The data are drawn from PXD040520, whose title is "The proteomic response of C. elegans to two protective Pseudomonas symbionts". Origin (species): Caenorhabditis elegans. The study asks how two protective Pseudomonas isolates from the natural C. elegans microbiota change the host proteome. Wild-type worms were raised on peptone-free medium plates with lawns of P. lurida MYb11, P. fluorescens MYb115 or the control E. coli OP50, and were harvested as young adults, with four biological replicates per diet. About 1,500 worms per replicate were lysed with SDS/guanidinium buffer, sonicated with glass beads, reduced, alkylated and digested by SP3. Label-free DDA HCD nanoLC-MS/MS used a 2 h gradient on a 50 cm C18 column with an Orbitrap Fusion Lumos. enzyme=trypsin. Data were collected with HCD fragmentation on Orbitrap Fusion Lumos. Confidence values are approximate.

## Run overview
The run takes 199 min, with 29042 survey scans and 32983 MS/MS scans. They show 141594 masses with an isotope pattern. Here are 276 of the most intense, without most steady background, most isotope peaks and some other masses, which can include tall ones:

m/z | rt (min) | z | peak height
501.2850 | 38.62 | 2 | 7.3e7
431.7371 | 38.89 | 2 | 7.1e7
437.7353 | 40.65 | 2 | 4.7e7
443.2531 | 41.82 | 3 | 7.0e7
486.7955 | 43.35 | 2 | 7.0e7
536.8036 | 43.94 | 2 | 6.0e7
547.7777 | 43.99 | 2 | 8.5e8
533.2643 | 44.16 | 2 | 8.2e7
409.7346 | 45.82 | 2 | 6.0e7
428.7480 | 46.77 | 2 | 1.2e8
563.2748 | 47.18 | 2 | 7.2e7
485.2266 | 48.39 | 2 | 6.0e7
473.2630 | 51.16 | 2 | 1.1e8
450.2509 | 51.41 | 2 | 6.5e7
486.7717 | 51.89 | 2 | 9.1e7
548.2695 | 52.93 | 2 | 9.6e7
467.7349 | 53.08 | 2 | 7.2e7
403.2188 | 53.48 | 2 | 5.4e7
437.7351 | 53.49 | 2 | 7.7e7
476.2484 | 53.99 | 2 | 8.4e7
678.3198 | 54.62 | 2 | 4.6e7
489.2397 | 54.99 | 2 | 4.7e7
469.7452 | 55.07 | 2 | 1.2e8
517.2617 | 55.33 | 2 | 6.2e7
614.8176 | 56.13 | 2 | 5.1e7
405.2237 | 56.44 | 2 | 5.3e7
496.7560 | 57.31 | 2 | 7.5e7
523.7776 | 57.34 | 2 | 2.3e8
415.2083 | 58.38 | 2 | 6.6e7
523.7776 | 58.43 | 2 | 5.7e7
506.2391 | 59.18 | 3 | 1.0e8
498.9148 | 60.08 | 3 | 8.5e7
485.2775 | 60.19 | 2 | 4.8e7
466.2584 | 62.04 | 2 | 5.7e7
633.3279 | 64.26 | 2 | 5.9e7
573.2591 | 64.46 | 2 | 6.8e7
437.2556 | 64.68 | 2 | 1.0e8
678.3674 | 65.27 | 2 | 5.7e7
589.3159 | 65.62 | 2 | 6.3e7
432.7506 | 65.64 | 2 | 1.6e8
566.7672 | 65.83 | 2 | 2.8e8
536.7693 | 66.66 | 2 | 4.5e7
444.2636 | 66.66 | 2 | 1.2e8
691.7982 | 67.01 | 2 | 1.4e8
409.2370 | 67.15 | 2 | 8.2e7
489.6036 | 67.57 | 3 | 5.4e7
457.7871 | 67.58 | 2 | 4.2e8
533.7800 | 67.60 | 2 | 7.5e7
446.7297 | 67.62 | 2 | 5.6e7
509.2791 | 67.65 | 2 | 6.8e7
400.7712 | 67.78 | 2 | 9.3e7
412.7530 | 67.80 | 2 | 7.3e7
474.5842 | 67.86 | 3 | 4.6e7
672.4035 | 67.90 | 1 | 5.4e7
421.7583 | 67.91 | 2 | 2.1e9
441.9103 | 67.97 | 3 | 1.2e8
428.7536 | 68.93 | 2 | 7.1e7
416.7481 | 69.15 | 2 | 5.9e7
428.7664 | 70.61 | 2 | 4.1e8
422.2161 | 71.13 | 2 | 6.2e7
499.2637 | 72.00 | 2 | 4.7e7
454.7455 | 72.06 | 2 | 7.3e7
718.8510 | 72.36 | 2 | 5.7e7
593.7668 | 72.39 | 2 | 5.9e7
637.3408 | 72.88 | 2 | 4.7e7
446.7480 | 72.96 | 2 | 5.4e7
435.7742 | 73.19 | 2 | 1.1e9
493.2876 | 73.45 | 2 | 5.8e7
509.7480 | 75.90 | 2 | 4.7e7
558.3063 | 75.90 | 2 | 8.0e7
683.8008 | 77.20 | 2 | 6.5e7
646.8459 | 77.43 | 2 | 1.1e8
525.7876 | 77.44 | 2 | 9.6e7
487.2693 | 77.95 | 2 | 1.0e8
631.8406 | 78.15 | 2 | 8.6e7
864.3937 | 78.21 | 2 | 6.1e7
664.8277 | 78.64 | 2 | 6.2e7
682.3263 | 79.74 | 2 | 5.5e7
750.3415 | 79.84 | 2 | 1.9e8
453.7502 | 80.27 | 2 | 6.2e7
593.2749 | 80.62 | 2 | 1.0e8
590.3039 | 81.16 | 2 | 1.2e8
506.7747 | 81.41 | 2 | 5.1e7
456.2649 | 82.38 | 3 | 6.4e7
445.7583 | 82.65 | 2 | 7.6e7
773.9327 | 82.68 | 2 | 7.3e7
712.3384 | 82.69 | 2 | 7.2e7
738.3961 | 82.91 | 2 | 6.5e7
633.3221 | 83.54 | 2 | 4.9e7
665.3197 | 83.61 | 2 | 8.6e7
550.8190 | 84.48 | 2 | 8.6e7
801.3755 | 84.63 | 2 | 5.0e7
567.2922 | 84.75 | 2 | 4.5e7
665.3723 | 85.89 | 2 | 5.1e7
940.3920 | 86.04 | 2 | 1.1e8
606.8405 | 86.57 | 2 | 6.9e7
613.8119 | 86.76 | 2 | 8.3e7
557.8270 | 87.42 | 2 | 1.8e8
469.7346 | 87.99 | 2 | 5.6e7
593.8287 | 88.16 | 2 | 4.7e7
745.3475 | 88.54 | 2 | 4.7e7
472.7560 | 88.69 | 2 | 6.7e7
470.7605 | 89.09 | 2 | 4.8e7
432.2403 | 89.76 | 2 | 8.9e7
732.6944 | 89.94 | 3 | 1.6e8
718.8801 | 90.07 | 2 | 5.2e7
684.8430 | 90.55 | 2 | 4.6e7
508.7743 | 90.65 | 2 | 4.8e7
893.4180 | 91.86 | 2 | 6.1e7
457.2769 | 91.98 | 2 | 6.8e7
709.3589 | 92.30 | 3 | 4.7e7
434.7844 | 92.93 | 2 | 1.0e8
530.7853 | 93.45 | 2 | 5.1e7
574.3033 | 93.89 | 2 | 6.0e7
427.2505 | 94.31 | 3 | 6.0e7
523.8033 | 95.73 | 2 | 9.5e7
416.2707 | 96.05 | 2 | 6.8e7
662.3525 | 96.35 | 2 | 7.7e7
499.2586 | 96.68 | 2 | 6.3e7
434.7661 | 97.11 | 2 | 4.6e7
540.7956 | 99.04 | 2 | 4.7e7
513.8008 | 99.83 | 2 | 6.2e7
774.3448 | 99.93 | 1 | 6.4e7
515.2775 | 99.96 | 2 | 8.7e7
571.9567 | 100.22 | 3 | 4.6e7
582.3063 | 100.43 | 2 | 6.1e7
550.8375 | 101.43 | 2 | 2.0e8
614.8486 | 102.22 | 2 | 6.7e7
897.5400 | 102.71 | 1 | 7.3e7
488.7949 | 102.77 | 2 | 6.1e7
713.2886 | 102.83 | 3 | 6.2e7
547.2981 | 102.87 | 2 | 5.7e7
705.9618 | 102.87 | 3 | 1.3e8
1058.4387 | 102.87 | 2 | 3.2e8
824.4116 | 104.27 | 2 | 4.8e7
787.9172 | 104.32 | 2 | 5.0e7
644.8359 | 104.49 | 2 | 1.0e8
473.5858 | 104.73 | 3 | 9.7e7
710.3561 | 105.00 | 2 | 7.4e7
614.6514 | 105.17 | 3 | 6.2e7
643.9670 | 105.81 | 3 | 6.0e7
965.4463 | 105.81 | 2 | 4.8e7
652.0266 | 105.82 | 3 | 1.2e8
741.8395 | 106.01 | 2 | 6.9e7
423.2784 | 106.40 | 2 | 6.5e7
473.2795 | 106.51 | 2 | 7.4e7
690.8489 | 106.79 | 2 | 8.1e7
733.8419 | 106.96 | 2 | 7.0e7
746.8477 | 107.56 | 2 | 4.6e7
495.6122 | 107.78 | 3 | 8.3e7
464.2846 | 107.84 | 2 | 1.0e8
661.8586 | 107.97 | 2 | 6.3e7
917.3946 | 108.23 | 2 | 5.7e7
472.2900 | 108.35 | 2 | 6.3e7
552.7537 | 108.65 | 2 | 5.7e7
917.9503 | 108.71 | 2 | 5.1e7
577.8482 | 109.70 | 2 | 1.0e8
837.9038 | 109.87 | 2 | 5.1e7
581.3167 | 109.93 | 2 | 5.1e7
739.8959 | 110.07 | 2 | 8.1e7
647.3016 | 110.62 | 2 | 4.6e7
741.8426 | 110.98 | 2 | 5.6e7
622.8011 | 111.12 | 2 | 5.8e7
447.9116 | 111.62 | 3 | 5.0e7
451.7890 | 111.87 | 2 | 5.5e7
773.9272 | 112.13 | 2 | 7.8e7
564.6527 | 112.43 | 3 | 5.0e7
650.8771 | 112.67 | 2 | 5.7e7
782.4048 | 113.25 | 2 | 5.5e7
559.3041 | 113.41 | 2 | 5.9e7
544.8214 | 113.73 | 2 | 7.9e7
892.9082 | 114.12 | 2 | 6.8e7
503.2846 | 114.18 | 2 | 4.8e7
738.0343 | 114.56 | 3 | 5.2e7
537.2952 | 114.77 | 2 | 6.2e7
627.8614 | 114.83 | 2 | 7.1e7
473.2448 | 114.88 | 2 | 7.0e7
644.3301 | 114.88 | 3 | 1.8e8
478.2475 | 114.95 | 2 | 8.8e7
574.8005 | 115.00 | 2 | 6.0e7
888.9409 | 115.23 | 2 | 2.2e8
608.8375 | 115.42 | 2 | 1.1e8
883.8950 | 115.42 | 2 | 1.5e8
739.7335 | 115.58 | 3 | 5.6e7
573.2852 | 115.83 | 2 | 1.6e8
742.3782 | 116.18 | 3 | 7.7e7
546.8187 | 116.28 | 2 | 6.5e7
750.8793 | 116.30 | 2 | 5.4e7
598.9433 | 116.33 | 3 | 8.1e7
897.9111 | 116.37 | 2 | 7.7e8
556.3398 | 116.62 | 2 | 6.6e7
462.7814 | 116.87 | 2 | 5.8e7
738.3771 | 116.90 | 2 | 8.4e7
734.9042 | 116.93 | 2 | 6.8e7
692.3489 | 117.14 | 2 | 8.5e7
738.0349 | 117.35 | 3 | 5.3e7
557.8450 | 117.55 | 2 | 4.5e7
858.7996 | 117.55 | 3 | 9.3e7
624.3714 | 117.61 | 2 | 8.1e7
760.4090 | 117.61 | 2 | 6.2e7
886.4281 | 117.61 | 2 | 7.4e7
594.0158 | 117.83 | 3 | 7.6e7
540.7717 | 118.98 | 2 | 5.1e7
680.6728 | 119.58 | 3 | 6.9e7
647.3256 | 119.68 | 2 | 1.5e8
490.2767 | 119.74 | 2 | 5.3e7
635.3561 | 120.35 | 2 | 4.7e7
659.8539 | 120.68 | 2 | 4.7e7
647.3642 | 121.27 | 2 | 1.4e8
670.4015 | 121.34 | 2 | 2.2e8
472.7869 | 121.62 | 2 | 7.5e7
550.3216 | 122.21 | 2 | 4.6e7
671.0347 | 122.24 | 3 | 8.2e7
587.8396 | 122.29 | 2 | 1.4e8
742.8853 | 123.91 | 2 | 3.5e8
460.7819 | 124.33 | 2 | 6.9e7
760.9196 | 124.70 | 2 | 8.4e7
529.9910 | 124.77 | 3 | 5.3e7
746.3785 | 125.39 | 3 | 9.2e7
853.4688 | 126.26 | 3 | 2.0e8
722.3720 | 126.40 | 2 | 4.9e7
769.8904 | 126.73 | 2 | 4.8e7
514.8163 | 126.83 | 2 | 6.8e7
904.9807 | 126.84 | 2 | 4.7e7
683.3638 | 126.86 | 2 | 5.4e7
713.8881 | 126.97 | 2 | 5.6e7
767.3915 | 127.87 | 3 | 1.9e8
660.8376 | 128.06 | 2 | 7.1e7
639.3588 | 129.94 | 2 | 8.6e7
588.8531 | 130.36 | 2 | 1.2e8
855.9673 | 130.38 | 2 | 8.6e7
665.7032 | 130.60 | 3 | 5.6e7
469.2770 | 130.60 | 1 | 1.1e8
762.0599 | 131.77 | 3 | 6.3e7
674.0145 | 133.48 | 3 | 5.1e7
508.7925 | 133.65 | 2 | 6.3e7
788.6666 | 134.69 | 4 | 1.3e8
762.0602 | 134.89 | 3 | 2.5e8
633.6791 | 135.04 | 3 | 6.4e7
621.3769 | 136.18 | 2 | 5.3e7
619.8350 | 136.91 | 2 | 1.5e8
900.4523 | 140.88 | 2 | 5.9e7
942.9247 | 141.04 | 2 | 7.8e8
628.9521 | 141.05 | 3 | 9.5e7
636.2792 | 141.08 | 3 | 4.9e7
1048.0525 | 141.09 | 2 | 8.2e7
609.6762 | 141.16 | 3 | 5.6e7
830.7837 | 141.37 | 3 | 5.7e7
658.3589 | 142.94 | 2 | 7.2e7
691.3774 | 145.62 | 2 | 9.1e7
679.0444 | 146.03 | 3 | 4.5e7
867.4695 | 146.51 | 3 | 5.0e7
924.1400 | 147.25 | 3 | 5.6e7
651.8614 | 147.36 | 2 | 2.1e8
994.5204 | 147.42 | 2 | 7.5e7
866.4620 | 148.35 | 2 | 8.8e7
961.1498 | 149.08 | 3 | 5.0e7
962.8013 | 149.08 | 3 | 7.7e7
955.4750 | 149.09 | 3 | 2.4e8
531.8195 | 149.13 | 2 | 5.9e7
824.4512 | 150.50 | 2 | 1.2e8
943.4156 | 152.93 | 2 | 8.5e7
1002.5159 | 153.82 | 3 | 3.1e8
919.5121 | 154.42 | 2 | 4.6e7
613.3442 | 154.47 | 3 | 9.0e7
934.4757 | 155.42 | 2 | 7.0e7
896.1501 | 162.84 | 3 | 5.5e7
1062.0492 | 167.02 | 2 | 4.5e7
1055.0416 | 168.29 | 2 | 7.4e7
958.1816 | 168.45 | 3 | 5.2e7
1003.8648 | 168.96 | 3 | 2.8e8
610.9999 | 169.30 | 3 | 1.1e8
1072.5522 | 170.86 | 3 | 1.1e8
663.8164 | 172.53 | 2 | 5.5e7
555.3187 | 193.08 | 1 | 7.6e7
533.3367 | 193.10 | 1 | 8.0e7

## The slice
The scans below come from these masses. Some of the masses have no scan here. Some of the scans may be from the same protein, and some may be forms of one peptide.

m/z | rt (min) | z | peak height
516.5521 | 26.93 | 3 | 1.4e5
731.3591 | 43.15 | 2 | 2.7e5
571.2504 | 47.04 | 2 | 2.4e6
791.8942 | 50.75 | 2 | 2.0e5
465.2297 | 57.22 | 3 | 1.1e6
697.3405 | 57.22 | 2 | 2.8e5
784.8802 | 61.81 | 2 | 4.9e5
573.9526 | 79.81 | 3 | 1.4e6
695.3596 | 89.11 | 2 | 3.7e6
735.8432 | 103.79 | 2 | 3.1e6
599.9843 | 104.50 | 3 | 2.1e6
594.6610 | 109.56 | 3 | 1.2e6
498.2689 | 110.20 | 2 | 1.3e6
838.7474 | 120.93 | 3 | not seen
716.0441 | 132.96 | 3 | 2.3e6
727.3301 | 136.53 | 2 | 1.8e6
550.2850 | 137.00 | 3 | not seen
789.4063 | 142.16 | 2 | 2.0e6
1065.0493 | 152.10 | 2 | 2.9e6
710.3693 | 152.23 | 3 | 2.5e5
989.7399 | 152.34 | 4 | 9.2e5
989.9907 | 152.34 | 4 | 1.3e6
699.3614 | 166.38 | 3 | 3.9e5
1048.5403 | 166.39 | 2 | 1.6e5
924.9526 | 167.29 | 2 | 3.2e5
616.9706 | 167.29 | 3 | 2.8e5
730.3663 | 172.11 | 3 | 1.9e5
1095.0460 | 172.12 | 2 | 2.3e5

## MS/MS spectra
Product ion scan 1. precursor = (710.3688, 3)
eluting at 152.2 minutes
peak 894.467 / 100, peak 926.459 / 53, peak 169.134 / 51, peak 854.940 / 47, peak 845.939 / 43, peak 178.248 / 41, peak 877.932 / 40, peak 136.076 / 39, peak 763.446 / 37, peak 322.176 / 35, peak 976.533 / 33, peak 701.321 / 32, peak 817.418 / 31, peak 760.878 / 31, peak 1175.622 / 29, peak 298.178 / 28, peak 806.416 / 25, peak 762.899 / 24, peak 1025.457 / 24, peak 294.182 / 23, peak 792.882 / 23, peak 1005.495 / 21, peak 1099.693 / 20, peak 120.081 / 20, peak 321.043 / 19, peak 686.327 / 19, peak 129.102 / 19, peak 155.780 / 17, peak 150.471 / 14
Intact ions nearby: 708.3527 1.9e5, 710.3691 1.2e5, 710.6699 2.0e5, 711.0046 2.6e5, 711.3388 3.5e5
Annotation: 294.182 is y2, 1005.495 is y9, 1175.622 is y11, 762.899 is y14^2+, 806.416 is y15^2+, 854.940 is y16^2+, 322.176 is b3, 817.418 is b16^2+, 129.102 is y1-18, 845.939 is y16-18^2+, 120.081 is imm. F
Candidate sequences:
1) [-17.0265]-QLPVPSTTFGIATHISSDFK 0.90

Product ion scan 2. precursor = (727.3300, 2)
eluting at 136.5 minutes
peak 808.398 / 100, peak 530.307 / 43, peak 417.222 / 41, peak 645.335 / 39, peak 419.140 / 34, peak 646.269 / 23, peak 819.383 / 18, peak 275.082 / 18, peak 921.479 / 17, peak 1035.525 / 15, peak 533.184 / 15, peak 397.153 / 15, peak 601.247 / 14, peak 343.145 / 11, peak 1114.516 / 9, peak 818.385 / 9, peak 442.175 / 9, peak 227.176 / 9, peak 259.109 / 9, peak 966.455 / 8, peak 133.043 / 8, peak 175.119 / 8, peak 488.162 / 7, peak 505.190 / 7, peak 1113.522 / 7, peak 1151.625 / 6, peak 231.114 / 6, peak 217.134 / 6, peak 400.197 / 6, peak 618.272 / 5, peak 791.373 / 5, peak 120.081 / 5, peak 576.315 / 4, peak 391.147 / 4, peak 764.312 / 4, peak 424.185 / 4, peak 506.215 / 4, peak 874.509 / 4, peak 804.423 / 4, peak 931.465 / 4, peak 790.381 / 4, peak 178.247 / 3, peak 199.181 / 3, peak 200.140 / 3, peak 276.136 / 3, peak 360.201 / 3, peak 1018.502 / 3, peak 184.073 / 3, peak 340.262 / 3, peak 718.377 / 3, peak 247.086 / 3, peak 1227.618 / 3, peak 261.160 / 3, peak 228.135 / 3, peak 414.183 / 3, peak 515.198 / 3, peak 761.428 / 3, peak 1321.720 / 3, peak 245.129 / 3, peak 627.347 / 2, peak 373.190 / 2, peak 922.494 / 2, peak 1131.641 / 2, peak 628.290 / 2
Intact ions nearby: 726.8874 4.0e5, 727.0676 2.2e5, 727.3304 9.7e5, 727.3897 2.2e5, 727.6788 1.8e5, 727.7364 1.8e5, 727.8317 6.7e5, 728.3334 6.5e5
Annotation: 175.119 is y1, 360.201 is y3, 417.222 is y4, 530.307 is y5, 645.335 is y6, 808.398 is y7, 921.479 is y8, 1035.525 is y9, 259.109 is b2, 419.140 is b3, 533.184 is b4, 646.269 is b5, 400.197 is y4-17, 790.381 is y7-18, 791.373 is y7-17, 1018.502 is y9-17, 231.114 is a2, 391.147 is a3, 505.190 is a4, 618.272 is a5, 200.140 is internal-NI-28, 228.135 is internal-NI, 247.086 is internal-C[+57.0215]N-28, 275.082 is internal-C[+57.0215]N, 120.081 is imm. F, 133.043 is imm. C(cam)
Candidate sequences:
1) [-17.0265]-QFC[+57.0215]NIYDIGGQR 0.99

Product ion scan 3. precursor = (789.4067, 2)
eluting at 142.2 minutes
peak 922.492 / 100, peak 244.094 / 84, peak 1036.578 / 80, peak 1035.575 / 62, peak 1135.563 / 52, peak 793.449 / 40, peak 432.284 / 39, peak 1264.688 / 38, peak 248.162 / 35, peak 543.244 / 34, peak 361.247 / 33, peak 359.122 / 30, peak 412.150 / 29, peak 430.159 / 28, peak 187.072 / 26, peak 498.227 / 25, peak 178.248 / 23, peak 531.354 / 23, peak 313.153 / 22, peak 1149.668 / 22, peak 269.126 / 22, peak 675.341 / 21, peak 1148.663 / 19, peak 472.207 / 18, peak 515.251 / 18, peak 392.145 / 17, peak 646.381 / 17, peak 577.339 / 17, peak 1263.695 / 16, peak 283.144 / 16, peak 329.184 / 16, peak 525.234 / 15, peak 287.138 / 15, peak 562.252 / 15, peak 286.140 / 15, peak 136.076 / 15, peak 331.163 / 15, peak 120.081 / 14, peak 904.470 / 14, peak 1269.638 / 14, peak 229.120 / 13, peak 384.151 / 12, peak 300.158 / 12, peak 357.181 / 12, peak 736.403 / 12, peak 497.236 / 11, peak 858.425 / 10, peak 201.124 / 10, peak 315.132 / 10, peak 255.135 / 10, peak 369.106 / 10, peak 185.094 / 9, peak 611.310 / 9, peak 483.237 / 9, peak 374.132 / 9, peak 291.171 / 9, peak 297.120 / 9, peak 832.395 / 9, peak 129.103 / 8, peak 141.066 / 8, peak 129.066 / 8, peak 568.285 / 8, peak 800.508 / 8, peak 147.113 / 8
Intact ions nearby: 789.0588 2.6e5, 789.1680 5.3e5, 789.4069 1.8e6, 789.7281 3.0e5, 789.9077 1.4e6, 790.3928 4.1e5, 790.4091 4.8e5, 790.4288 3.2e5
Annotation: 147.113 is y1, 248.162 is y2, 361.247 is y3, 432.284 is y4, 531.354 is y5, 646.381 is y6, 793.449 is y7, 922.492 is y8, 1035.575 is y9, 1148.663 is y10, 1263.695 is y11, 187.072 is b2, 244.094 is b3, 315.132 is b4, 430.159 is b5, 543.244 is b6, 129.103 is y1-18, 297.120 is b4-18, 412.150 is b5-18, 525.234 is b6-18, 287.138 is a4, 515.251 is a6, 129.066 is internal-GA, 201.124 is internal-DL-28, 229.120 is internal-DL, 286.140 is internal-DVA, 300.158 is internal-ADL, 357.181 is internal-GADL, 359.122 is internal-DGAD, 392.145 is internal-EFD, 120.081 is imm. F, 1036.578 is y9 isotope, 1149.668 is y10 isotope
Candidate sequences:
1) ADGADLIEFDVALTK 0.99

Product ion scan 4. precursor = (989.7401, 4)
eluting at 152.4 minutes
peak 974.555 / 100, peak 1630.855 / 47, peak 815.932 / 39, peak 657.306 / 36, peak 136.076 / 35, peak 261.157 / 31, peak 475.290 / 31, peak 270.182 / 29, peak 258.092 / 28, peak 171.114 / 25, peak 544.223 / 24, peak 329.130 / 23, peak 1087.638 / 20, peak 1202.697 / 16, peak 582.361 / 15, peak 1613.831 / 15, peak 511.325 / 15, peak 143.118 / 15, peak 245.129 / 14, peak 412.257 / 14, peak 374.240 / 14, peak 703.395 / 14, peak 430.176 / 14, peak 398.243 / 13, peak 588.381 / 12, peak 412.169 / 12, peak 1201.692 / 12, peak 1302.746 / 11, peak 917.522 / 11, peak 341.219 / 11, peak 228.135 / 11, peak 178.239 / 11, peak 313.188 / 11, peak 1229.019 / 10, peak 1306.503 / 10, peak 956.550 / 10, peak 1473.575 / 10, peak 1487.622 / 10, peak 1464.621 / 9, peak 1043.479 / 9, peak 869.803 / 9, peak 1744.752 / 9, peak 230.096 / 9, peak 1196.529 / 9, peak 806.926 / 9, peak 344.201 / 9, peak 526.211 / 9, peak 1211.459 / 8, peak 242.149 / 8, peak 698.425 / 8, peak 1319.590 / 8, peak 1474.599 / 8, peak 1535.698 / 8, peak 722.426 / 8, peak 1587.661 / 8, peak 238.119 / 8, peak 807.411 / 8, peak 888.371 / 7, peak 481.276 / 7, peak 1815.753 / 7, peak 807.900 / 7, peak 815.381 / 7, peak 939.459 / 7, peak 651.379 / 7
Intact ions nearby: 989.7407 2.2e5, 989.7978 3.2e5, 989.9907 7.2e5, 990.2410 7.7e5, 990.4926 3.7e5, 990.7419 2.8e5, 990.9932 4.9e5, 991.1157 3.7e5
Annotation: 261.157 is y3, 374.240 is y4, 475.290 is y5, 588.381 is y6, 703.395 is y7, 917.522 is y9, 974.555 is y10, 1087.638 is y11, 1201.692 is y12, 1302.746 is y13, 1630.855 is y16, 815.932 is y16^2+, 171.114 is b2, 270.182 is b3, 341.219 is b4, 398.243 is b5, 511.325 is b6, 582.361 is b7, 956.550 is y10-18, 1613.831 is y16-17, 806.926 is y16-18^2+, 807.411 is y16-17^2+, 651.379 is b8-18, 722.426 is b9-18, 143.118 is a2, 228.135 is internal-NI, 230.096 is internal-PC[+57.0215]-28, 242.149 is internal-AGL, 258.092 is internal-PC[+57.0215], 313.188 is internal-AGLA, 329.130 is internal-PC[+57.0215]A, 430.176 is internal-PC[+57.0215]AT, 544.223 is internal-PC[+57.0215]ATN, 657.306 is internal-PC[+57.0215]ATNI, 136.076 is imm. Y, 1202.697 is y12 isotope
Candidate sequences:
1) AVVAGLASALGATYHSNDDSYYVPC[+57.0215]ATNIGTLDITIGGK 0.90

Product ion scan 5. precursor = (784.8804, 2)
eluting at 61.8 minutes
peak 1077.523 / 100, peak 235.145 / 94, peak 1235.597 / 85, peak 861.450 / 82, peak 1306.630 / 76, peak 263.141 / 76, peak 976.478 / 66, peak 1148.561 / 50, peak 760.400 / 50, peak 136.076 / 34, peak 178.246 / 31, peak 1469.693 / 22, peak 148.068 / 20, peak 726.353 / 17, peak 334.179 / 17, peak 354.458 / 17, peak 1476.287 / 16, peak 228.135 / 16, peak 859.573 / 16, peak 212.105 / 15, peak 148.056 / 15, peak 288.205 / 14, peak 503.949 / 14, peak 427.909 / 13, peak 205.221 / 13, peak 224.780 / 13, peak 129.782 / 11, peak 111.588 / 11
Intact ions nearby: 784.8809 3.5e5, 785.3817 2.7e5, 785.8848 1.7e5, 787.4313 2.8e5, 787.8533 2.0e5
Annotation: 288.205 is y2, 760.400 is y7, 861.450 is y8, 976.478 is y9, 1077.523 is y10, 1148.561 is y11, 1235.597 is y12, 1306.630 is y13, 1469.693 is y14, 263.141 is b2, 334.179 is b3, 726.353 is y14-18^2+, 235.145 is a2, 136.076 is imm. Y
Candidate sequences:
1) VYASATDTGANTEIR 0.99

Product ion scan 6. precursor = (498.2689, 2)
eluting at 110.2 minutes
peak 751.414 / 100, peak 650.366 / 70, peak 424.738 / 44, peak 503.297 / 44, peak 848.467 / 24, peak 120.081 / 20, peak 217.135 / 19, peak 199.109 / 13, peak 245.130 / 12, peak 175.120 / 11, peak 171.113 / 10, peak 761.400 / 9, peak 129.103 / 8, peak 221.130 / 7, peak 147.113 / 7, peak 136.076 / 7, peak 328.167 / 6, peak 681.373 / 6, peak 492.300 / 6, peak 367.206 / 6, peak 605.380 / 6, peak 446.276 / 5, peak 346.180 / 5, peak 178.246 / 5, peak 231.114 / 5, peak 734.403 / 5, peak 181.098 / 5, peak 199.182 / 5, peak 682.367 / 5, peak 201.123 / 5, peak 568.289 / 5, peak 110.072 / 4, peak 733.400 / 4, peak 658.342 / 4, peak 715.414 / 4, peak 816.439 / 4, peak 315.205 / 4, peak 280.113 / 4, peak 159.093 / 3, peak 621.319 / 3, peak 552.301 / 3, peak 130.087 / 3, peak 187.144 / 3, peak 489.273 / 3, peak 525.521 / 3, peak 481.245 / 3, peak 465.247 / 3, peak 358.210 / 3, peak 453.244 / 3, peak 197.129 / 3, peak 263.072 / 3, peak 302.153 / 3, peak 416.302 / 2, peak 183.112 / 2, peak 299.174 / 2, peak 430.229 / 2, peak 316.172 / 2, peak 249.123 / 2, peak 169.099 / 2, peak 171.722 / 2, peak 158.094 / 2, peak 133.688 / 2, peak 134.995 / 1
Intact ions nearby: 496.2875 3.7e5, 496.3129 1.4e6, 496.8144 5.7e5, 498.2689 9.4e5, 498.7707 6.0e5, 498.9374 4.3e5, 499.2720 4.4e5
Annotation: 175.120 is y1, 446.276 is y4, 503.297 is y5, 650.366 is y6, 751.414 is y7, 848.467 is y8, 424.738 is y8^2+, 245.130 is b2, 346.180 is b3, 158.094 is y1-17, 733.400 is y7-18, 367.206 is y7-18^2+, 328.167 is b3-18, 217.135 is a2, 171.113 is internal-PT-28, 181.098 is internal-PT-18, 199.109 is internal-PT, 221.130 is internal-TF-28, 231.114 is internal-TF-18, 249.123 is internal-TF, 120.081 is imm. F
Candidate sequences:
1) FPTFGSALR 0.99

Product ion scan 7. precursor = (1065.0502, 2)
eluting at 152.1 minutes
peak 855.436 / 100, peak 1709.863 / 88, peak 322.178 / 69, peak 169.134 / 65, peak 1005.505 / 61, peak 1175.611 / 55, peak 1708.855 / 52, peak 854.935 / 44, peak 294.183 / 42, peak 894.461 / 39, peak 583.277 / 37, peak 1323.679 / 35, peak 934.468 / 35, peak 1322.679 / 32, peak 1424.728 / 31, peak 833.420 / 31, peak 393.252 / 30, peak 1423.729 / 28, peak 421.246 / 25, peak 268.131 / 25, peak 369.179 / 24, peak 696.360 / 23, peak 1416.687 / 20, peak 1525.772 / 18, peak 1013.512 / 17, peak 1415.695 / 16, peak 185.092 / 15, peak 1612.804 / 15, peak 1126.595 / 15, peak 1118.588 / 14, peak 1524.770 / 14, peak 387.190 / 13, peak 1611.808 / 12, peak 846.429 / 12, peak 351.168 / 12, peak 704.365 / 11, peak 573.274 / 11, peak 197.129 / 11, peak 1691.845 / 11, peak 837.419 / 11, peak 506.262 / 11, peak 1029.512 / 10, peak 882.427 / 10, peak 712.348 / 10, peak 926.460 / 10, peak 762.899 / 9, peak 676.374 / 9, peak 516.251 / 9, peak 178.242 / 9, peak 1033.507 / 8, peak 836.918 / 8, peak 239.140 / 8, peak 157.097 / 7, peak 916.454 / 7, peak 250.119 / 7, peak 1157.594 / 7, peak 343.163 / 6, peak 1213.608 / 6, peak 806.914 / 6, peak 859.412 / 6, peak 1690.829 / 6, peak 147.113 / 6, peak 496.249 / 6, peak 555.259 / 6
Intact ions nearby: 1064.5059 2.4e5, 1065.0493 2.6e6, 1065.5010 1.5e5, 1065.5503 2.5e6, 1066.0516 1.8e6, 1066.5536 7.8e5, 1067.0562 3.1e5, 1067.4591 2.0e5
Same neutral mass as scan 1, in a different charge state and at about the same time. The peaks in common include scan 1's b3, y2, y9, y11, y14^2+ and y16^2+.
Annotation: 147.113 is y1, 294.183 is y2, 583.277 is y5, 696.360 is y6, 833.420 is y7, 934.468 is y8, 1005.505 is y9, 1118.588 is y10, 1175.611 is y11, 1322.679 is y12, 1423.729 is y13, 1524.770 is y14, 762.899 is y14^2+, 1611.808 is y15, 1708.855 is y16, 854.935 is y16^2+, 322.178 is b3, 421.246 is b4, 916.454 is y8-18, 1157.594 is y11-18, 1691.845 is y16-17, 846.429 is y16-17^2+, 197.129 is a2, 393.252 is a4, 157.097 is internal-PS-28, 185.092 is internal-PS, 387.190 is internal-PSTT, 1323.679 is y12 isotope, 1424.728 is y13 isotope, 1525.772 is y14 isotope, 1612.804 is y15 isotope, 1709.863 is y16 isotope
Candidate sequences:
1) [-17.0265]-QLPVPSTTFGIATHISSDFK 0.99

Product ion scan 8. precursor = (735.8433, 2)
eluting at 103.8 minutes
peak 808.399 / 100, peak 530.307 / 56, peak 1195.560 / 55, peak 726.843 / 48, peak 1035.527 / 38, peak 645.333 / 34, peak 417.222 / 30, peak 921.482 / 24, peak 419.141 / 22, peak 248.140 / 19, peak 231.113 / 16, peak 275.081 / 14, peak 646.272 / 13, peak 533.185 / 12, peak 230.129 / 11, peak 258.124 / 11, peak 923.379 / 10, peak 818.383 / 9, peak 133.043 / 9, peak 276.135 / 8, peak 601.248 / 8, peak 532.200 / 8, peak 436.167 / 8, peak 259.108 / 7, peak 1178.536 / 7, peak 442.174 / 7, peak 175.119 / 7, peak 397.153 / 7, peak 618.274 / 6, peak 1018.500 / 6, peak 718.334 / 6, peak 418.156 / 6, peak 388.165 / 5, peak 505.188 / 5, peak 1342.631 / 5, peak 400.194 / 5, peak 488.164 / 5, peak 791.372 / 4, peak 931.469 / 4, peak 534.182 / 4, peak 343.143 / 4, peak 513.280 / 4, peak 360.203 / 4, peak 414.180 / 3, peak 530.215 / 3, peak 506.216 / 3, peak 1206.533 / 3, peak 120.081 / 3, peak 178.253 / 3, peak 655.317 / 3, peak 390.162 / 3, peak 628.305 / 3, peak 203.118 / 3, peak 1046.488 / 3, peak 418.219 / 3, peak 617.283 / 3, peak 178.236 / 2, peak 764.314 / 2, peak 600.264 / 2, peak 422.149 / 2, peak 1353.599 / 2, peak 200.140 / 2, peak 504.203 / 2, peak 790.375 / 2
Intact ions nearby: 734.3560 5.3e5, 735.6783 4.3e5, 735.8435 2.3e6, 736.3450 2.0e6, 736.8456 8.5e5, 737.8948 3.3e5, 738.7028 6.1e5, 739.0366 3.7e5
Against scan 2, this peptide measures about 17.03 Da heavier. Shared peaks include scan 2's y1, y3, y4, y5, y6, y7, y8 and y9. Shifted by that mass: scan 2's b2 to 276.135, b3 to 436.167.
Annotation: 175.119 is y1, 360.203 is y3, 417.222 is y4, 530.307 is y5, 645.333 is y6, 808.399 is y7, 921.482 is y8, 1035.527 is y9, 1195.560 is y10, 1342.631 is y11, 276.135 is b2, 436.167 is b3, 400.194 is y4-17, 513.280 is y5-17, 628.305 is y6-17, 791.372 is y7-17, 1018.500 is y9-17, 1178.536 is y10-17, 258.124 is b2-18, 259.108 is b2-17, 418.156 is b3-18, 419.141 is b3-17, 532.200 is b4-18, 533.185 is b4-17, 646.272 is b5-17, 923.379 is b7-18, 248.140 is a2, 726.843 is precursor-18^2+, 275.081 is internal-C[+57.0215]N, 388.165 is internal-C[+57.0215]NI, 422.149 is internal-FC[+57.0215]N, 120.081 is imm. F, 133.043 is imm. C(cam)
Candidate sequences:
1) QFC[+57.0215]NIYDIGGQR 0.99

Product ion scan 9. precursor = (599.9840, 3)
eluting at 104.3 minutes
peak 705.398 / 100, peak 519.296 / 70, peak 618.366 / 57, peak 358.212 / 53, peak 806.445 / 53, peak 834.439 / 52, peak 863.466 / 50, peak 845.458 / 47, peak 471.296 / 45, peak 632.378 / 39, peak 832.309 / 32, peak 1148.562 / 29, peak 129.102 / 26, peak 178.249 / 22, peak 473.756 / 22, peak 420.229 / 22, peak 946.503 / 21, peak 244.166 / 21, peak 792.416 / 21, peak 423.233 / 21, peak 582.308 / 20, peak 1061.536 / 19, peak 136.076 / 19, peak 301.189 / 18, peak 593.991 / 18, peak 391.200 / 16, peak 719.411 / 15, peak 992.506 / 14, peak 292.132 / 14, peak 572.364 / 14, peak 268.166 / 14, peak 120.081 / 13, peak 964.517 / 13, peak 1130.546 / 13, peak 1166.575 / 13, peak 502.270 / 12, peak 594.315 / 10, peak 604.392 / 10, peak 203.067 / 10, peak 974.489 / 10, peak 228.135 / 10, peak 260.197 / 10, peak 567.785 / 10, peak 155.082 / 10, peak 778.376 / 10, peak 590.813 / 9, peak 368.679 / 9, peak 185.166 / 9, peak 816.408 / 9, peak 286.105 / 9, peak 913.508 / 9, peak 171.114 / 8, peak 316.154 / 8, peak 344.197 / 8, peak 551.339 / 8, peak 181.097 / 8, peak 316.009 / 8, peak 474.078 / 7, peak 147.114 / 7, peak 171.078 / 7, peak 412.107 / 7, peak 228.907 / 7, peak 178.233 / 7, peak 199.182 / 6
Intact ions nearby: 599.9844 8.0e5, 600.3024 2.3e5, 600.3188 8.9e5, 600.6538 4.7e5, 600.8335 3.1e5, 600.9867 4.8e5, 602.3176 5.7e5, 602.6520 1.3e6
Annotation: 147.114 is y1, 244.166 is y2, 301.189 is y3, 358.212 is y4, 471.296 is y5, 618.366 is y6, 705.398 is y7, 806.445 is y8, 863.466 is y9, 964.517 is y10, 1166.575 is y12, 420.229 is b3, 519.296 is b4, 632.378 is b5, 719.411 is b6, 834.439 is b7, 992.506 is b9, 129.102 is y1-18, 344.197 is y7-18^2+, 845.458 is y9-18, 423.233 is y9-18^2+, 946.503 is y10-18, 473.756 is y10-18^2+, 1061.536 is y11-18, 1148.562 is y12-18, 502.270 is b4-17, 974.489 is b9-18, 593.991 is precursor-18^3+, 594.315 is precursor-17^3+, 155.082 is internal-GP, 171.114 is internal-LG, 203.067 is internal-SD, 228.135 is internal-QV, 292.132 is internal-YQ, 316.154 is internal-ISD, 391.200 is internal-YQV, 120.081 is imm. F, 136.076 is imm. Y
Candidate sequences:
1) KYQVISDTGTSFLGGPK 0.99

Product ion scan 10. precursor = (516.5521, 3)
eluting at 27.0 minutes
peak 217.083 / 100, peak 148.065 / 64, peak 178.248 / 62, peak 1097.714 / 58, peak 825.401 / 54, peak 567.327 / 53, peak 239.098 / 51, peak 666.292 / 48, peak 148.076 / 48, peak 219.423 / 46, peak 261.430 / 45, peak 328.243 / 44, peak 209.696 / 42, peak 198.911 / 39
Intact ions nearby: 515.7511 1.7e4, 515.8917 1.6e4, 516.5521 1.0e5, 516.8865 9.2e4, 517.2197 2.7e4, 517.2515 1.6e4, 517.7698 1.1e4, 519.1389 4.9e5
Annotation: 825.401 is y6, 666.292 is y10^2+, 217.083 is b2
Candidate sequences:
1) TDEM[+15.9949]ETEEYKEK 0.60

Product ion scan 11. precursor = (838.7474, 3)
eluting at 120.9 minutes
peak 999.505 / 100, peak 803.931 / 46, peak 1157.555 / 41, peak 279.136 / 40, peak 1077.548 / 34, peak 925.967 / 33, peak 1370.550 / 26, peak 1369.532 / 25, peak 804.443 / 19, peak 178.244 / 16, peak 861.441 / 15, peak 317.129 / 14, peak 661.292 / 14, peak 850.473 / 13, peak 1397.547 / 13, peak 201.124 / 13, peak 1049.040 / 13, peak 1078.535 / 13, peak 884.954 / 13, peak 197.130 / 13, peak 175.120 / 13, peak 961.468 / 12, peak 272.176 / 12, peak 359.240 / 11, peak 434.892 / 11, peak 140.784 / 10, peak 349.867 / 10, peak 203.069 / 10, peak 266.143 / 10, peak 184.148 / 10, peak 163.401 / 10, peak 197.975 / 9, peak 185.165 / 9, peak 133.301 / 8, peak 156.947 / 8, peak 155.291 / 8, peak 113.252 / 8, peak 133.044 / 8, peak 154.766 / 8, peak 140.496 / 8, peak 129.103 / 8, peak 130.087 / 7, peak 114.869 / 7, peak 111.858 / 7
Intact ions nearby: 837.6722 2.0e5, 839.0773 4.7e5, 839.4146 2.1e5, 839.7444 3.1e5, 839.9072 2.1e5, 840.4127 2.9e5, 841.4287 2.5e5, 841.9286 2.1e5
Annotation: 175.120 is y1, 359.240 is y3, 803.931 is y15^2+, 861.441 is y16^2+, 925.967 is y17^2+, 999.505 is y18^2+, 1049.040 is y19^2+, 1077.548 is y20^2+, 1157.555 is y21^2+, 201.124 is b2, 317.129 is internal-C[+57.0215]GV, 133.044 is imm. C(cam)
Candidate sequences:
1) VTC[+57.0215]GVFEDGRPSGSYTLTIDAIR 0.90

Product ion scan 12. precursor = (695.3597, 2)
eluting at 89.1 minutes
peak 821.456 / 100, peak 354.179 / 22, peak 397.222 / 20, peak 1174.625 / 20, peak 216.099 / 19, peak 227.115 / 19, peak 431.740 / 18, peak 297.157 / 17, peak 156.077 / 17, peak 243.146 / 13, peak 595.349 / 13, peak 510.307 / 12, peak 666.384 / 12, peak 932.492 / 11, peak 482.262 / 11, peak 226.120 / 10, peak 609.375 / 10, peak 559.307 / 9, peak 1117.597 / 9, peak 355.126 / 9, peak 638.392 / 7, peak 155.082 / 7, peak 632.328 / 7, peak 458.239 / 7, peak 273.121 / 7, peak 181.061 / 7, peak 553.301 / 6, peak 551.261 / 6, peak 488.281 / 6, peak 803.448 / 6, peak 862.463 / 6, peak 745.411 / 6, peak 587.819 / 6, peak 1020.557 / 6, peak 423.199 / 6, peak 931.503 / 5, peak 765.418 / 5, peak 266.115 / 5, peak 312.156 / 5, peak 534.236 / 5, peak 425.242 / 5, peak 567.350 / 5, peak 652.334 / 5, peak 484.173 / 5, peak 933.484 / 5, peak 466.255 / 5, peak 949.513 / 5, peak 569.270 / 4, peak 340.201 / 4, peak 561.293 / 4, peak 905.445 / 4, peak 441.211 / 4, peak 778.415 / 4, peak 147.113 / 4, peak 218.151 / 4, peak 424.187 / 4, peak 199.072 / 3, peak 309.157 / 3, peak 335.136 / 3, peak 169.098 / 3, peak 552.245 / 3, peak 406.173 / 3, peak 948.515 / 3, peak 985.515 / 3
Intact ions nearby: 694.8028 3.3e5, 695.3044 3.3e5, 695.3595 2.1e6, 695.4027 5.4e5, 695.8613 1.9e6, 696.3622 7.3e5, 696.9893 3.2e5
Annotation: 156.077 is y1, 227.115 is y2, 340.201 is y3, 397.222 is y4, 510.307 is y5, 609.375 is y6, 821.456 is y8, 949.513 is y9, 1020.557 is y10, 1117.597 is y11, 559.307 is y11^2+, 1174.625 is y12, 587.819 is y12^2+, 216.099 is b2, 273.121 is b3, 441.211 is b5, 569.270 is b6, 803.448 is y8-18, 931.503 is y9-18, 932.492 is y9-17, 466.255 is y9-18^2+, 199.072 is b2-17, 423.199 is b5-18, 424.187 is b5-17, 551.261 is b6-18, 552.245 is b6-17, 155.082 is internal-GP, 169.098 is internal-PA, 226.120 is internal-QP, 297.157 is internal-PAQ, 312.156 is internal-PDV, 354.179 is internal-QGPA, 425.242 is internal-PDVI, 482.262 is internal-PDVIG, 595.349 is internal-PDVIGI
Candidate sequences:
1) SQGPAQPDVIGIAH 0.99

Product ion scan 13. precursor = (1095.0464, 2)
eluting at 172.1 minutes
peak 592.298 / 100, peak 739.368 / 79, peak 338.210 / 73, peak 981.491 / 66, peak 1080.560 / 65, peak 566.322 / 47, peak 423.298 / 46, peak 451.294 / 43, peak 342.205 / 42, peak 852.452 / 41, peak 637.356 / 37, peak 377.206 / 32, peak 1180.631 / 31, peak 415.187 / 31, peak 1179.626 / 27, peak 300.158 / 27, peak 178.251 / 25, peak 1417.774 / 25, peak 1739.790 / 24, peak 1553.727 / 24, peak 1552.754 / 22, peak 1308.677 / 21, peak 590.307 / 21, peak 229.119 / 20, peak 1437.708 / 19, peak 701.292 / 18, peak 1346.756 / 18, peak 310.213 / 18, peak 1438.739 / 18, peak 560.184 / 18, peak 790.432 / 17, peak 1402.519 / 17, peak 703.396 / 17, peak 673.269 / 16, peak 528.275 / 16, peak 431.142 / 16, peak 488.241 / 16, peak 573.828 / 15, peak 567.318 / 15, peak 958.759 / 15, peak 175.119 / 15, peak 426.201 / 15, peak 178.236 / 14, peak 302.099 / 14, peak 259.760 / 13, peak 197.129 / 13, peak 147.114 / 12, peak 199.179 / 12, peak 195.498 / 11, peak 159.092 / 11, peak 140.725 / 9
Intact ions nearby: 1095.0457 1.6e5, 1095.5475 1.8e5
Annotation: 147.114 is y1, 377.206 is y3, 592.298 is y5, 739.368 is y6, 852.452 is y7, 981.491 is y8, 1080.560 is y9, 1179.626 is y10, 1308.677 is y11, 1437.708 is y12, 1552.754 is y13, 338.210 is b3, 451.294 is b4, 566.322 is b5, 637.356 is b6, 488.241 is y4-17, 197.129 is a2, 310.213 is a3, 423.298 is a4, 229.119 is internal-ID, 300.158 is internal-IDA, 302.099 is internal-DAD, 342.205 is internal-IID, 415.187 is internal-IDAD, 431.142 is internal-DADE, 1180.631 is y10 isotope
Candidate sequences:
1) [-17.0265]-QIIIDADEEVVEIFSQTEK 0.99

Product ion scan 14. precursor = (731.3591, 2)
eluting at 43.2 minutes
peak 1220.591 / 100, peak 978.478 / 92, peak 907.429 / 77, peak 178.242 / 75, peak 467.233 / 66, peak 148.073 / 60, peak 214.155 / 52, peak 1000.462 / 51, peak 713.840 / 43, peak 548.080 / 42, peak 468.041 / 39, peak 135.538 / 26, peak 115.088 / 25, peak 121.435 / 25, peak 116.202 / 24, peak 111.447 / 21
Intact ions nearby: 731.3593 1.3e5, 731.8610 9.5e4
Annotation: 907.429 is y8, 978.478 is y9, 1220.591 is y11, 467.233 is b4-17, 214.155 is a2
Candidate sequences:
1) QLNQAC[+57.0215]GTSQLNK 0.90

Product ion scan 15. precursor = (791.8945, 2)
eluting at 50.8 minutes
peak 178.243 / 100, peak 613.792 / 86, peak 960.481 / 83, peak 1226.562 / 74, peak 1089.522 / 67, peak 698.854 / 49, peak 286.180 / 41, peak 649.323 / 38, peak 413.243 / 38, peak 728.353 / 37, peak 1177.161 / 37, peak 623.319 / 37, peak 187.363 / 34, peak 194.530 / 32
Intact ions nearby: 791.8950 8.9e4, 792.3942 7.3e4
Annotation: 960.481 is y9, 1089.522 is y10, 1226.562 is y11, 613.792 is y11^2+, 649.323 is y12^2+, 698.854 is y13^2+, 286.180 is b3, 623.319 is b6
Candidate sequences:
1) SVVAHETGEGIEQAR 0.90

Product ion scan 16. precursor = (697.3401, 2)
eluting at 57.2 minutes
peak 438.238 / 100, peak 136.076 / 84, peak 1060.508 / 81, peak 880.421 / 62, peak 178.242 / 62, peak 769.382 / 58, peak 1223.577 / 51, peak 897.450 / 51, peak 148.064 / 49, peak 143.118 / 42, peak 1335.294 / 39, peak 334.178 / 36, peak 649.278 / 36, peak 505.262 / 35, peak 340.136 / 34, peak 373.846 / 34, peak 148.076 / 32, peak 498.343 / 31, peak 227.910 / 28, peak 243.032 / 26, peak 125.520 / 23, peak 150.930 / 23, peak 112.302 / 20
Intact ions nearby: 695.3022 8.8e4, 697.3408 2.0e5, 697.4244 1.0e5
Annotation: 769.382 is y7, 897.450 is y8, 1060.508 is y9, 1223.577 is y10, 334.178 is b3, 880.421 is y8-17, 143.118 is a2, 136.076 is imm. Y
Candidate sequences:
1) GIYYQAEVHGEK 0.90

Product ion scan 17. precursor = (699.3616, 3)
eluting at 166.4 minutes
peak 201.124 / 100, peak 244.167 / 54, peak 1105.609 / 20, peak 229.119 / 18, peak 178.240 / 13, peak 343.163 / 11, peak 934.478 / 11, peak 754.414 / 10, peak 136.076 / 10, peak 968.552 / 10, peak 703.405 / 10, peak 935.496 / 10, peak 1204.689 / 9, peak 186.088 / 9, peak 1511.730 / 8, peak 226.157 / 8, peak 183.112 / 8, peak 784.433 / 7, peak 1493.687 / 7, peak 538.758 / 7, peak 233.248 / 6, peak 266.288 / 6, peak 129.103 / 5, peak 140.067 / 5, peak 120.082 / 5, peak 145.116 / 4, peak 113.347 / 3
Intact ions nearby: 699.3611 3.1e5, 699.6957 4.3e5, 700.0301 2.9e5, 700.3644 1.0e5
Annotation: 244.167 is y2, 754.414 is y6, 968.552 is y8, 1105.609 is y9, 1204.689 is y10, 784.433 is y13^2+, 934.478 is y16^2+, 229.119 is b2, 343.163 is b3, 129.103 is y1-18, 226.157 is y2-18, 201.124 is a2, 186.088 is internal-NA, 120.082 is imm. F, 136.076 is imm. Y
Candidate sequences:
1) DLNADYTVVHTIFSYLPK 0.90

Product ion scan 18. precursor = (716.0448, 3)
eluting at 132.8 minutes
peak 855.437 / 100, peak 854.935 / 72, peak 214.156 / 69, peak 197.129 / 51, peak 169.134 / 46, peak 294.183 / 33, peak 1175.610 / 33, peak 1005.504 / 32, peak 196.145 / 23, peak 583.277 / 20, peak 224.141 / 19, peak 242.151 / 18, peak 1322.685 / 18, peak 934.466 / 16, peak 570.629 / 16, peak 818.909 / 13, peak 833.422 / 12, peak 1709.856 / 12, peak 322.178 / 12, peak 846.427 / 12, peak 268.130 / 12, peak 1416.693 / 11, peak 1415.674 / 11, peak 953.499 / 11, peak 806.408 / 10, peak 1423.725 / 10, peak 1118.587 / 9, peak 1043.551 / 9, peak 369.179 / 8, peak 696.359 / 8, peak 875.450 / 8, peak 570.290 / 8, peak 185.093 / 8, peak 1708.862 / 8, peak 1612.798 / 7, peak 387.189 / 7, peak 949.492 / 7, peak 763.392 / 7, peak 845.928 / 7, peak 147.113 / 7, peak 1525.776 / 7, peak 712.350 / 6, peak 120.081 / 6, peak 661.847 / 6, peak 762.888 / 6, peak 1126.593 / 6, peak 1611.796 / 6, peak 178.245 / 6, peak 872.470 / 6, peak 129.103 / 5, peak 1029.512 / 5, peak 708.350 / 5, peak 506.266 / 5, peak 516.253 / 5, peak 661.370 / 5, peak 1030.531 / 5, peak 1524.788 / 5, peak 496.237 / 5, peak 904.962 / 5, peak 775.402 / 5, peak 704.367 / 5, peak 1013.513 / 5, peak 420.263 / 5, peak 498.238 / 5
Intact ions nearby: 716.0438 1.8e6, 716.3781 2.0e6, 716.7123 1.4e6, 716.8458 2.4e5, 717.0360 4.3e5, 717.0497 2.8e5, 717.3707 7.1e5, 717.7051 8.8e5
Against scan 7, this peptide measures about 17.03 Da heavier. The peaks in common include scan 7's y11, y12, y13, y14, y14^2+, y15, y16 and y16^2+.
Annotation: 147.113 is y1, 294.183 is y2, 496.237 is y4, 583.277 is y5, 696.359 is y6, 833.422 is y7, 934.466 is y8, 1005.504 is y9, 1118.587 is y10, 1175.610 is y11, 1322.685 is y12, 661.847 is y12^2+, 1423.725 is y13, 1524.788 is y14, 762.888 is y14^2+, 1611.796 is y15, 806.408 is y15^2+, 1708.862 is y16, 854.935 is y16^2+, 242.151 is b2, 129.103 is y1-18, 845.928 is y16-18^2+, 846.427 is y16-17^2+, 224.141 is b2-18, 322.178 is b3-17, 420.263 is b4-18, 214.156 is a2, 169.134 is internal-PV-28, 185.093 is internal-PS, 197.129 is internal-PV, 387.189 is internal-PSTT, 120.081 is imm. F, 763.392 is y14^2+ isotope, 855.437 is y16^2+ isotope, 1612.798 is y15 isotope, 1709.856 is y16 isotope
Candidate sequences:
1) QLPVPSTTFGIATHISSDFK 0.99

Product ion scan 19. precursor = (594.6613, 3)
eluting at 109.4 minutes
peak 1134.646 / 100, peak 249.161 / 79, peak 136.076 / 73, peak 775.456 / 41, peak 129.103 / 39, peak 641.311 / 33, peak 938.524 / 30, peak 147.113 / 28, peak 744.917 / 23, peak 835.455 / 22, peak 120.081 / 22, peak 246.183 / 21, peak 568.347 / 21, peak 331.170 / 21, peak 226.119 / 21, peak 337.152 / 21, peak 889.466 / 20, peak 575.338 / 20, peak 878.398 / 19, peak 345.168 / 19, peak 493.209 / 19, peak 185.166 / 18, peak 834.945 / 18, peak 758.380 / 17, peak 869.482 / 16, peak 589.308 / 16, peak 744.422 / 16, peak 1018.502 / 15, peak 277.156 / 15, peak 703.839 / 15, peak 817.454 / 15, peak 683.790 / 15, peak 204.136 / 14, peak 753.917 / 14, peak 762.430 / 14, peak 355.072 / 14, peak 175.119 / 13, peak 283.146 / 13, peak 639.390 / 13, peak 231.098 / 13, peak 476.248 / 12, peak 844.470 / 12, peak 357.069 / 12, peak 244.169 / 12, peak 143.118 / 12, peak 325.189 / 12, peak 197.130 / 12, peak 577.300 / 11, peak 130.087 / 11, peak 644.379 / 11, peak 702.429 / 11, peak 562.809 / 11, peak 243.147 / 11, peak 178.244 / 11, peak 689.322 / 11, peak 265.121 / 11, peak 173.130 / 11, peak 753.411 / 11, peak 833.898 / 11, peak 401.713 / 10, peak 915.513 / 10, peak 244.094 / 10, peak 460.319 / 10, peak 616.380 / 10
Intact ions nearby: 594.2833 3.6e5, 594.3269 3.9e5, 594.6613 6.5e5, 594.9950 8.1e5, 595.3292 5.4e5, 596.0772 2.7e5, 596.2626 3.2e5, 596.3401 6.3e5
Annotation: 147.113 is y1, 246.183 is y2, 460.319 is y4, 575.338 is y5, 775.456 is y7, 938.524 is y8, 1134.646 is y10, 753.411 is y13^2+, 834.945 is y14^2+, 277.156 is b2, 844.470 is b7, 129.103 is y1-18, 130.087 is y1-17, 744.422 is y13-18^2+, 703.839 is b12-17^2+, 249.161 is a2, 197.130 is internal-PV, 243.147 is internal-NK, 244.094 is internal-EN, 136.076 is imm. Y, 744.917 is y13-18^2+ isotope, 753.917 is y13^2+ isotope, 835.455 is y14^2+ isotope
Candidate sequences:
1) LYENKPVYSLDTIVK 0.99

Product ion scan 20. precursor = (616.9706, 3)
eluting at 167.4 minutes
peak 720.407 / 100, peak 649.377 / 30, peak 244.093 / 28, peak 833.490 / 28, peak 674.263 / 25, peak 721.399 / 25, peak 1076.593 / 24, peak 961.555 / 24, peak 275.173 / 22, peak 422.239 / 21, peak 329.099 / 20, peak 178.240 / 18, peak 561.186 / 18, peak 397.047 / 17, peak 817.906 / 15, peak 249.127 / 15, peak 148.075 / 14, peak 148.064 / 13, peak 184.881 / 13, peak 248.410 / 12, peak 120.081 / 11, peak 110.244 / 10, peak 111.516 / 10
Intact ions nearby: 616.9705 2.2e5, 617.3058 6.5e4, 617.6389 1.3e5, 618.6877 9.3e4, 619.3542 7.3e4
Annotation: 275.173 is y2, 422.239 is y3, 649.377 is y5, 720.407 is y6, 833.490 is y7, 961.555 is y8, 1076.593 is y9, 561.186 is b5, 674.263 is b6, 244.093 is internal-NE, 120.081 is imm. F
Candidate sequences:
1) DSDNELVDQIANLFQK 0.99

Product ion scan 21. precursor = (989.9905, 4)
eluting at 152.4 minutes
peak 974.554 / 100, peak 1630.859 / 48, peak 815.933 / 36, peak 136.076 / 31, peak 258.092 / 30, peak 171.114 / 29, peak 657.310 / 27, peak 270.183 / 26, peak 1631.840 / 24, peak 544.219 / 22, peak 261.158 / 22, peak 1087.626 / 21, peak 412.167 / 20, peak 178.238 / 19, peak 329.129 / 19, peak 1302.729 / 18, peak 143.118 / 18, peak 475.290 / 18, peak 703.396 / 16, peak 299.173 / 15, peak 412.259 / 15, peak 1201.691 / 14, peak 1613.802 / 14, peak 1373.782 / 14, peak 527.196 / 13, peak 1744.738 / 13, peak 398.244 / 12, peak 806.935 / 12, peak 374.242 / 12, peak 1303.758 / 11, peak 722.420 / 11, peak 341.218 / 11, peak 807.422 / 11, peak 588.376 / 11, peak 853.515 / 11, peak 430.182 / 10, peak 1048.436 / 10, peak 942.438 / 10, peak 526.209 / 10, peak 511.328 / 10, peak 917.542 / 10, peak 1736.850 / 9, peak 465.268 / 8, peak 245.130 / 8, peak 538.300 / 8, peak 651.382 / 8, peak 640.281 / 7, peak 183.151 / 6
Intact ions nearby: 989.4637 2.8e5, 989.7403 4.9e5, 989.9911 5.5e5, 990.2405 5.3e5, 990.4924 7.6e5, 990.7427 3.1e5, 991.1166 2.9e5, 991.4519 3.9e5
Annotation: 261.158 is y3, 374.242 is y4, 475.290 is y5, 588.376 is y6, 703.396 is y7, 917.542 is y9, 974.554 is y10, 1087.626 is y11, 1201.691 is y12, 1302.729 is y13, 1373.782 is y14, 1630.859 is y16, 815.933 is y16^2+, 171.114 is b2, 270.183 is b3, 341.218 is b4, 398.244 is b5, 511.328 is b6, 853.515 is b10, 1613.802 is y16-17, 806.935 is y16-18^2+, 807.422 is y16-17^2+, 651.382 is b8-18, 722.420 is b9-18, 942.438 is b20-17^2+, 143.118 is a2, 258.092 is internal-PC[+57.0215], 329.129 is internal-PC[+57.0215]A, 430.182 is internal-PC[+57.0215]AT, 544.219 is internal-PC[+57.0215]ATN, 657.310 is internal-PC[+57.0215]ATNI, 136.076 is imm. Y
Candidate sequences:
1) AVVAGLASALGATYHSNDDSYYVPC[+57.0215]ATNIGTLDITIGGK isolated at M+1 0.90

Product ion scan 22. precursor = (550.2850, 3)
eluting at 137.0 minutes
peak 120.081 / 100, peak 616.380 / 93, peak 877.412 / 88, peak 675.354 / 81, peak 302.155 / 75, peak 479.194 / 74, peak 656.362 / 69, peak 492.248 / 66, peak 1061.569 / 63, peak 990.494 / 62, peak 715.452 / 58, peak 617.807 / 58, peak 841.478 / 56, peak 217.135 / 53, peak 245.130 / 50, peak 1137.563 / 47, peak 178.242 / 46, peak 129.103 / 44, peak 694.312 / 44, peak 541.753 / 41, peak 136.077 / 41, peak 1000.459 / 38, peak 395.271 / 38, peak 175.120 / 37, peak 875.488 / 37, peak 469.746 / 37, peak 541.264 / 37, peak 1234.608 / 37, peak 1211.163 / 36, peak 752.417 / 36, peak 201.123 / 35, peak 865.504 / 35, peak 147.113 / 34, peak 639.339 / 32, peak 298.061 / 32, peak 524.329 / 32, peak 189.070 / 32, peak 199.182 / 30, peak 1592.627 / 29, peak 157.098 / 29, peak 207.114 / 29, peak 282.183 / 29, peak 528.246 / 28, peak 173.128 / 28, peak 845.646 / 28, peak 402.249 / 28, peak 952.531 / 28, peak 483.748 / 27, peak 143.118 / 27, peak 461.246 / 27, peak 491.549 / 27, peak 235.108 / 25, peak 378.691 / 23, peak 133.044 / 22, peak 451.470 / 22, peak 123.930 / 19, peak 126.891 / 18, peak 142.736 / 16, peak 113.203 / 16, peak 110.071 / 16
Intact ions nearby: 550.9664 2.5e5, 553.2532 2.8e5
Annotation: 147.113 is y1, 675.354 is y5, 877.412 is y7, 990.494 is y8, 1234.608 is y10, 617.807 is y10^2+, 189.070 is b2, 302.155 is b3, 1137.563 is b10, 129.103 is y1-18, 841.478 is b8-18, 110.071 is imm. H, 120.081 is imm. F, 136.077 is imm. Y
Candidate sequences:
1) MGLIPFISDYHVEK 0.99

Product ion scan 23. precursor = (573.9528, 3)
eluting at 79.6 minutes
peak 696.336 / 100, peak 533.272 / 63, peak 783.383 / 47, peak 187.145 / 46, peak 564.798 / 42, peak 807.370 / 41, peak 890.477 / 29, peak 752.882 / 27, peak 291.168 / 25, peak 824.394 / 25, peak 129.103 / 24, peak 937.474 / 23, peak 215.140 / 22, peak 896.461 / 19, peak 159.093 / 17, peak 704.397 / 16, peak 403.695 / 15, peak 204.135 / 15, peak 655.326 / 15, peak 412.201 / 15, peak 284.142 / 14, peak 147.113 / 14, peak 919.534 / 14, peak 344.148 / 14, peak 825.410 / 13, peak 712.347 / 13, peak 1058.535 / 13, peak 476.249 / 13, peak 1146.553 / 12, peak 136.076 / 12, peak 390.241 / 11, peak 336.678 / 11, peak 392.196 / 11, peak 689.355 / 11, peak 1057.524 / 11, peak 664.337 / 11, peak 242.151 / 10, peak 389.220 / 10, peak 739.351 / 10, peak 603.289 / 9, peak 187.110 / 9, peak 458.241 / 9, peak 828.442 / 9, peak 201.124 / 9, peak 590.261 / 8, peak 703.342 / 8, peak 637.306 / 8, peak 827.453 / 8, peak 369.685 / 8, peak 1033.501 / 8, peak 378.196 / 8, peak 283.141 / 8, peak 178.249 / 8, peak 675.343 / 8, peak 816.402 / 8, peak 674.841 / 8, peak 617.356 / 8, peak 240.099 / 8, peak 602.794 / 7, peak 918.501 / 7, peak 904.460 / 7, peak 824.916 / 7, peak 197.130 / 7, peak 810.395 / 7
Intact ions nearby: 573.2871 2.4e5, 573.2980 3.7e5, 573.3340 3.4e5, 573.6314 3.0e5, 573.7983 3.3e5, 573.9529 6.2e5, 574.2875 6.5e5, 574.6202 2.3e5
Annotation: 147.113 is y1, 389.220 is y4, 476.249 is y5, 533.272 is y6, 696.336 is y7, 824.394 is y8, 937.474 is y9, 674.841 is y12^2+, 824.916 is y15^2+, 655.326 is b6, 783.383 is b7, 392.196 is b7^2+, 896.461 is b8, 129.103 is y1-18, 201.124 is y2-17, 458.241 is y5-18, 807.370 is y8-17, 403.695 is y8-18^2+, 816.402 is y15-17^2+, 637.306 is b6-18, 242.151 is internal-QI, 284.142 is internal-PW, 412.201 is internal-PWQ, 136.076 is imm. Y, 159.093 is imm. W, 675.343 is y12^2+ isotope
Candidate sequences:
1) AN[+0.9840]GKPWQIQYGSGNAK 0.98

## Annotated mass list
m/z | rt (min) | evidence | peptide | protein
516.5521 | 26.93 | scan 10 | TDEM[+15.9949]ETEEYKEK (uncertain) | lpd-7, if the peptide is right
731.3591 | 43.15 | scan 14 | QLNQAC[+57.0215]GTSQLNK | zwl-1
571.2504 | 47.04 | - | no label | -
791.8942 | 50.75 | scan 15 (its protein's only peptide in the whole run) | SVVAHETGEGIEQAR | acox-1.2 (rests on one peptide)
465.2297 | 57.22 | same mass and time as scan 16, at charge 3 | GIYYQAEVHGEK | lpd-7
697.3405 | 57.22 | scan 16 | GIYYQAEVHGEK | lpd-7
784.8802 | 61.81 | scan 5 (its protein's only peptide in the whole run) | VYASATDTGANTEIR | trpp-3 (rests on one peptide)
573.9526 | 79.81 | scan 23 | AN[+0.9840]GKPWQIQYGSGNAK | Ceasp1
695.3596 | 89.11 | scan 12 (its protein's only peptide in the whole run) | SQGPAQPDVIGIAH | sams-4 (rests on one peptide)
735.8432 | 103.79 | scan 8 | QFC[+57.0215]NIYDIGGQR | Ceasp1
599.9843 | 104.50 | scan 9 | KYQVISDTGTSFLGGPK | Ceasp1
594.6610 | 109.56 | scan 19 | LYENKPVYSLDTIVK | lpd-7
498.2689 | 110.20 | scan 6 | FPTFGSALR | lpd-7
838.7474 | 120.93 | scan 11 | VTC[+57.0215]GVFEDGRPSGSYTLTIDAIR | EIF3k (Q9U367)
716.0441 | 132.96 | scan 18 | QLPVPSTTFGIATHISSDFK | Ceasp1
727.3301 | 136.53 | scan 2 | [-17.0265]-QFC[+57.0215]NIYDIGGQR | Ceasp1
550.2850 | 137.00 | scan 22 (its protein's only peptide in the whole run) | MGLIPFISDYHVEK | rpb-3 (rests on one peptide)
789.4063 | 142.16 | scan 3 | ADGADLIEFDVALTK | GP-PDE domain-containing protein (Q9UAW8)
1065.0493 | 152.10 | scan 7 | [-17.0265]-QLPVPSTTFGIATHISSDFK | Ceasp1
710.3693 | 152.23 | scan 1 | [-17.0265]-QLPVPSTTFGIATHISSDFK | Ceasp1
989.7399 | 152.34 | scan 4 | AVVAGLASALGATYHSNDDSYYVPC[+57.0215]ATNIGTLDITIGGK | Ceasp1
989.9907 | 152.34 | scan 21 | AVVAGLASALGATYHSNDDSYYVPC[+57.0215]ATNIGTLDITIGGK isolated at M+1 | Ceasp1
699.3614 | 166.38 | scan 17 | DLNADYTVVHTIFSYLPK | zwl-1
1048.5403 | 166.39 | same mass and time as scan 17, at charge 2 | DLNADYTVVHTIFSYLPK | zwl-1
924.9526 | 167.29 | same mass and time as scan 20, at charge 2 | DSDNELVDQIANLFQK | GP-PDE domain-containing protein (Q9UAW8)
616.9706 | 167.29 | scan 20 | DSDNELVDQIANLFQK | GP-PDE domain-containing protein (Q9UAW8)
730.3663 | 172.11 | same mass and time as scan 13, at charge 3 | [-17.0265]-QIIIDADEEVVEIFSQTEK | ugt-23
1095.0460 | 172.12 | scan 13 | [-17.0265]-QIIIDADEEVVEIFSQTEK | ugt-23

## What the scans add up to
- Scans 1, 2, 4, 7, 8, 9, 18, 21 and 23: 5 peptides of Aspartic protease (Ceasp1, Q94123). These scans cover residues 119-134, 151-170, 268-323 and 367-378 of its 388 residues.
- Scans 3 and 20: 2 peptides of GP-PDE domain-containing protein (CELE_T12B3.3, Q9UAW8). These scans cover residues 88-102 and 183-198 of its 356 residues.
- Scans 6, 16 and 19: 3 peptides of Pescadillo homolog (lpd-7, Q95Y89). These scans cover residues 107-121, 124-132 and 187-198 of its 531 residues. Scan 10 may belong here too.
- Scans 14 and 17: 2 peptides of Protein zwilch homolog (zwl-1, Q95XP9). These scans cover residues 220-232 and 612-629 of its 630 residues.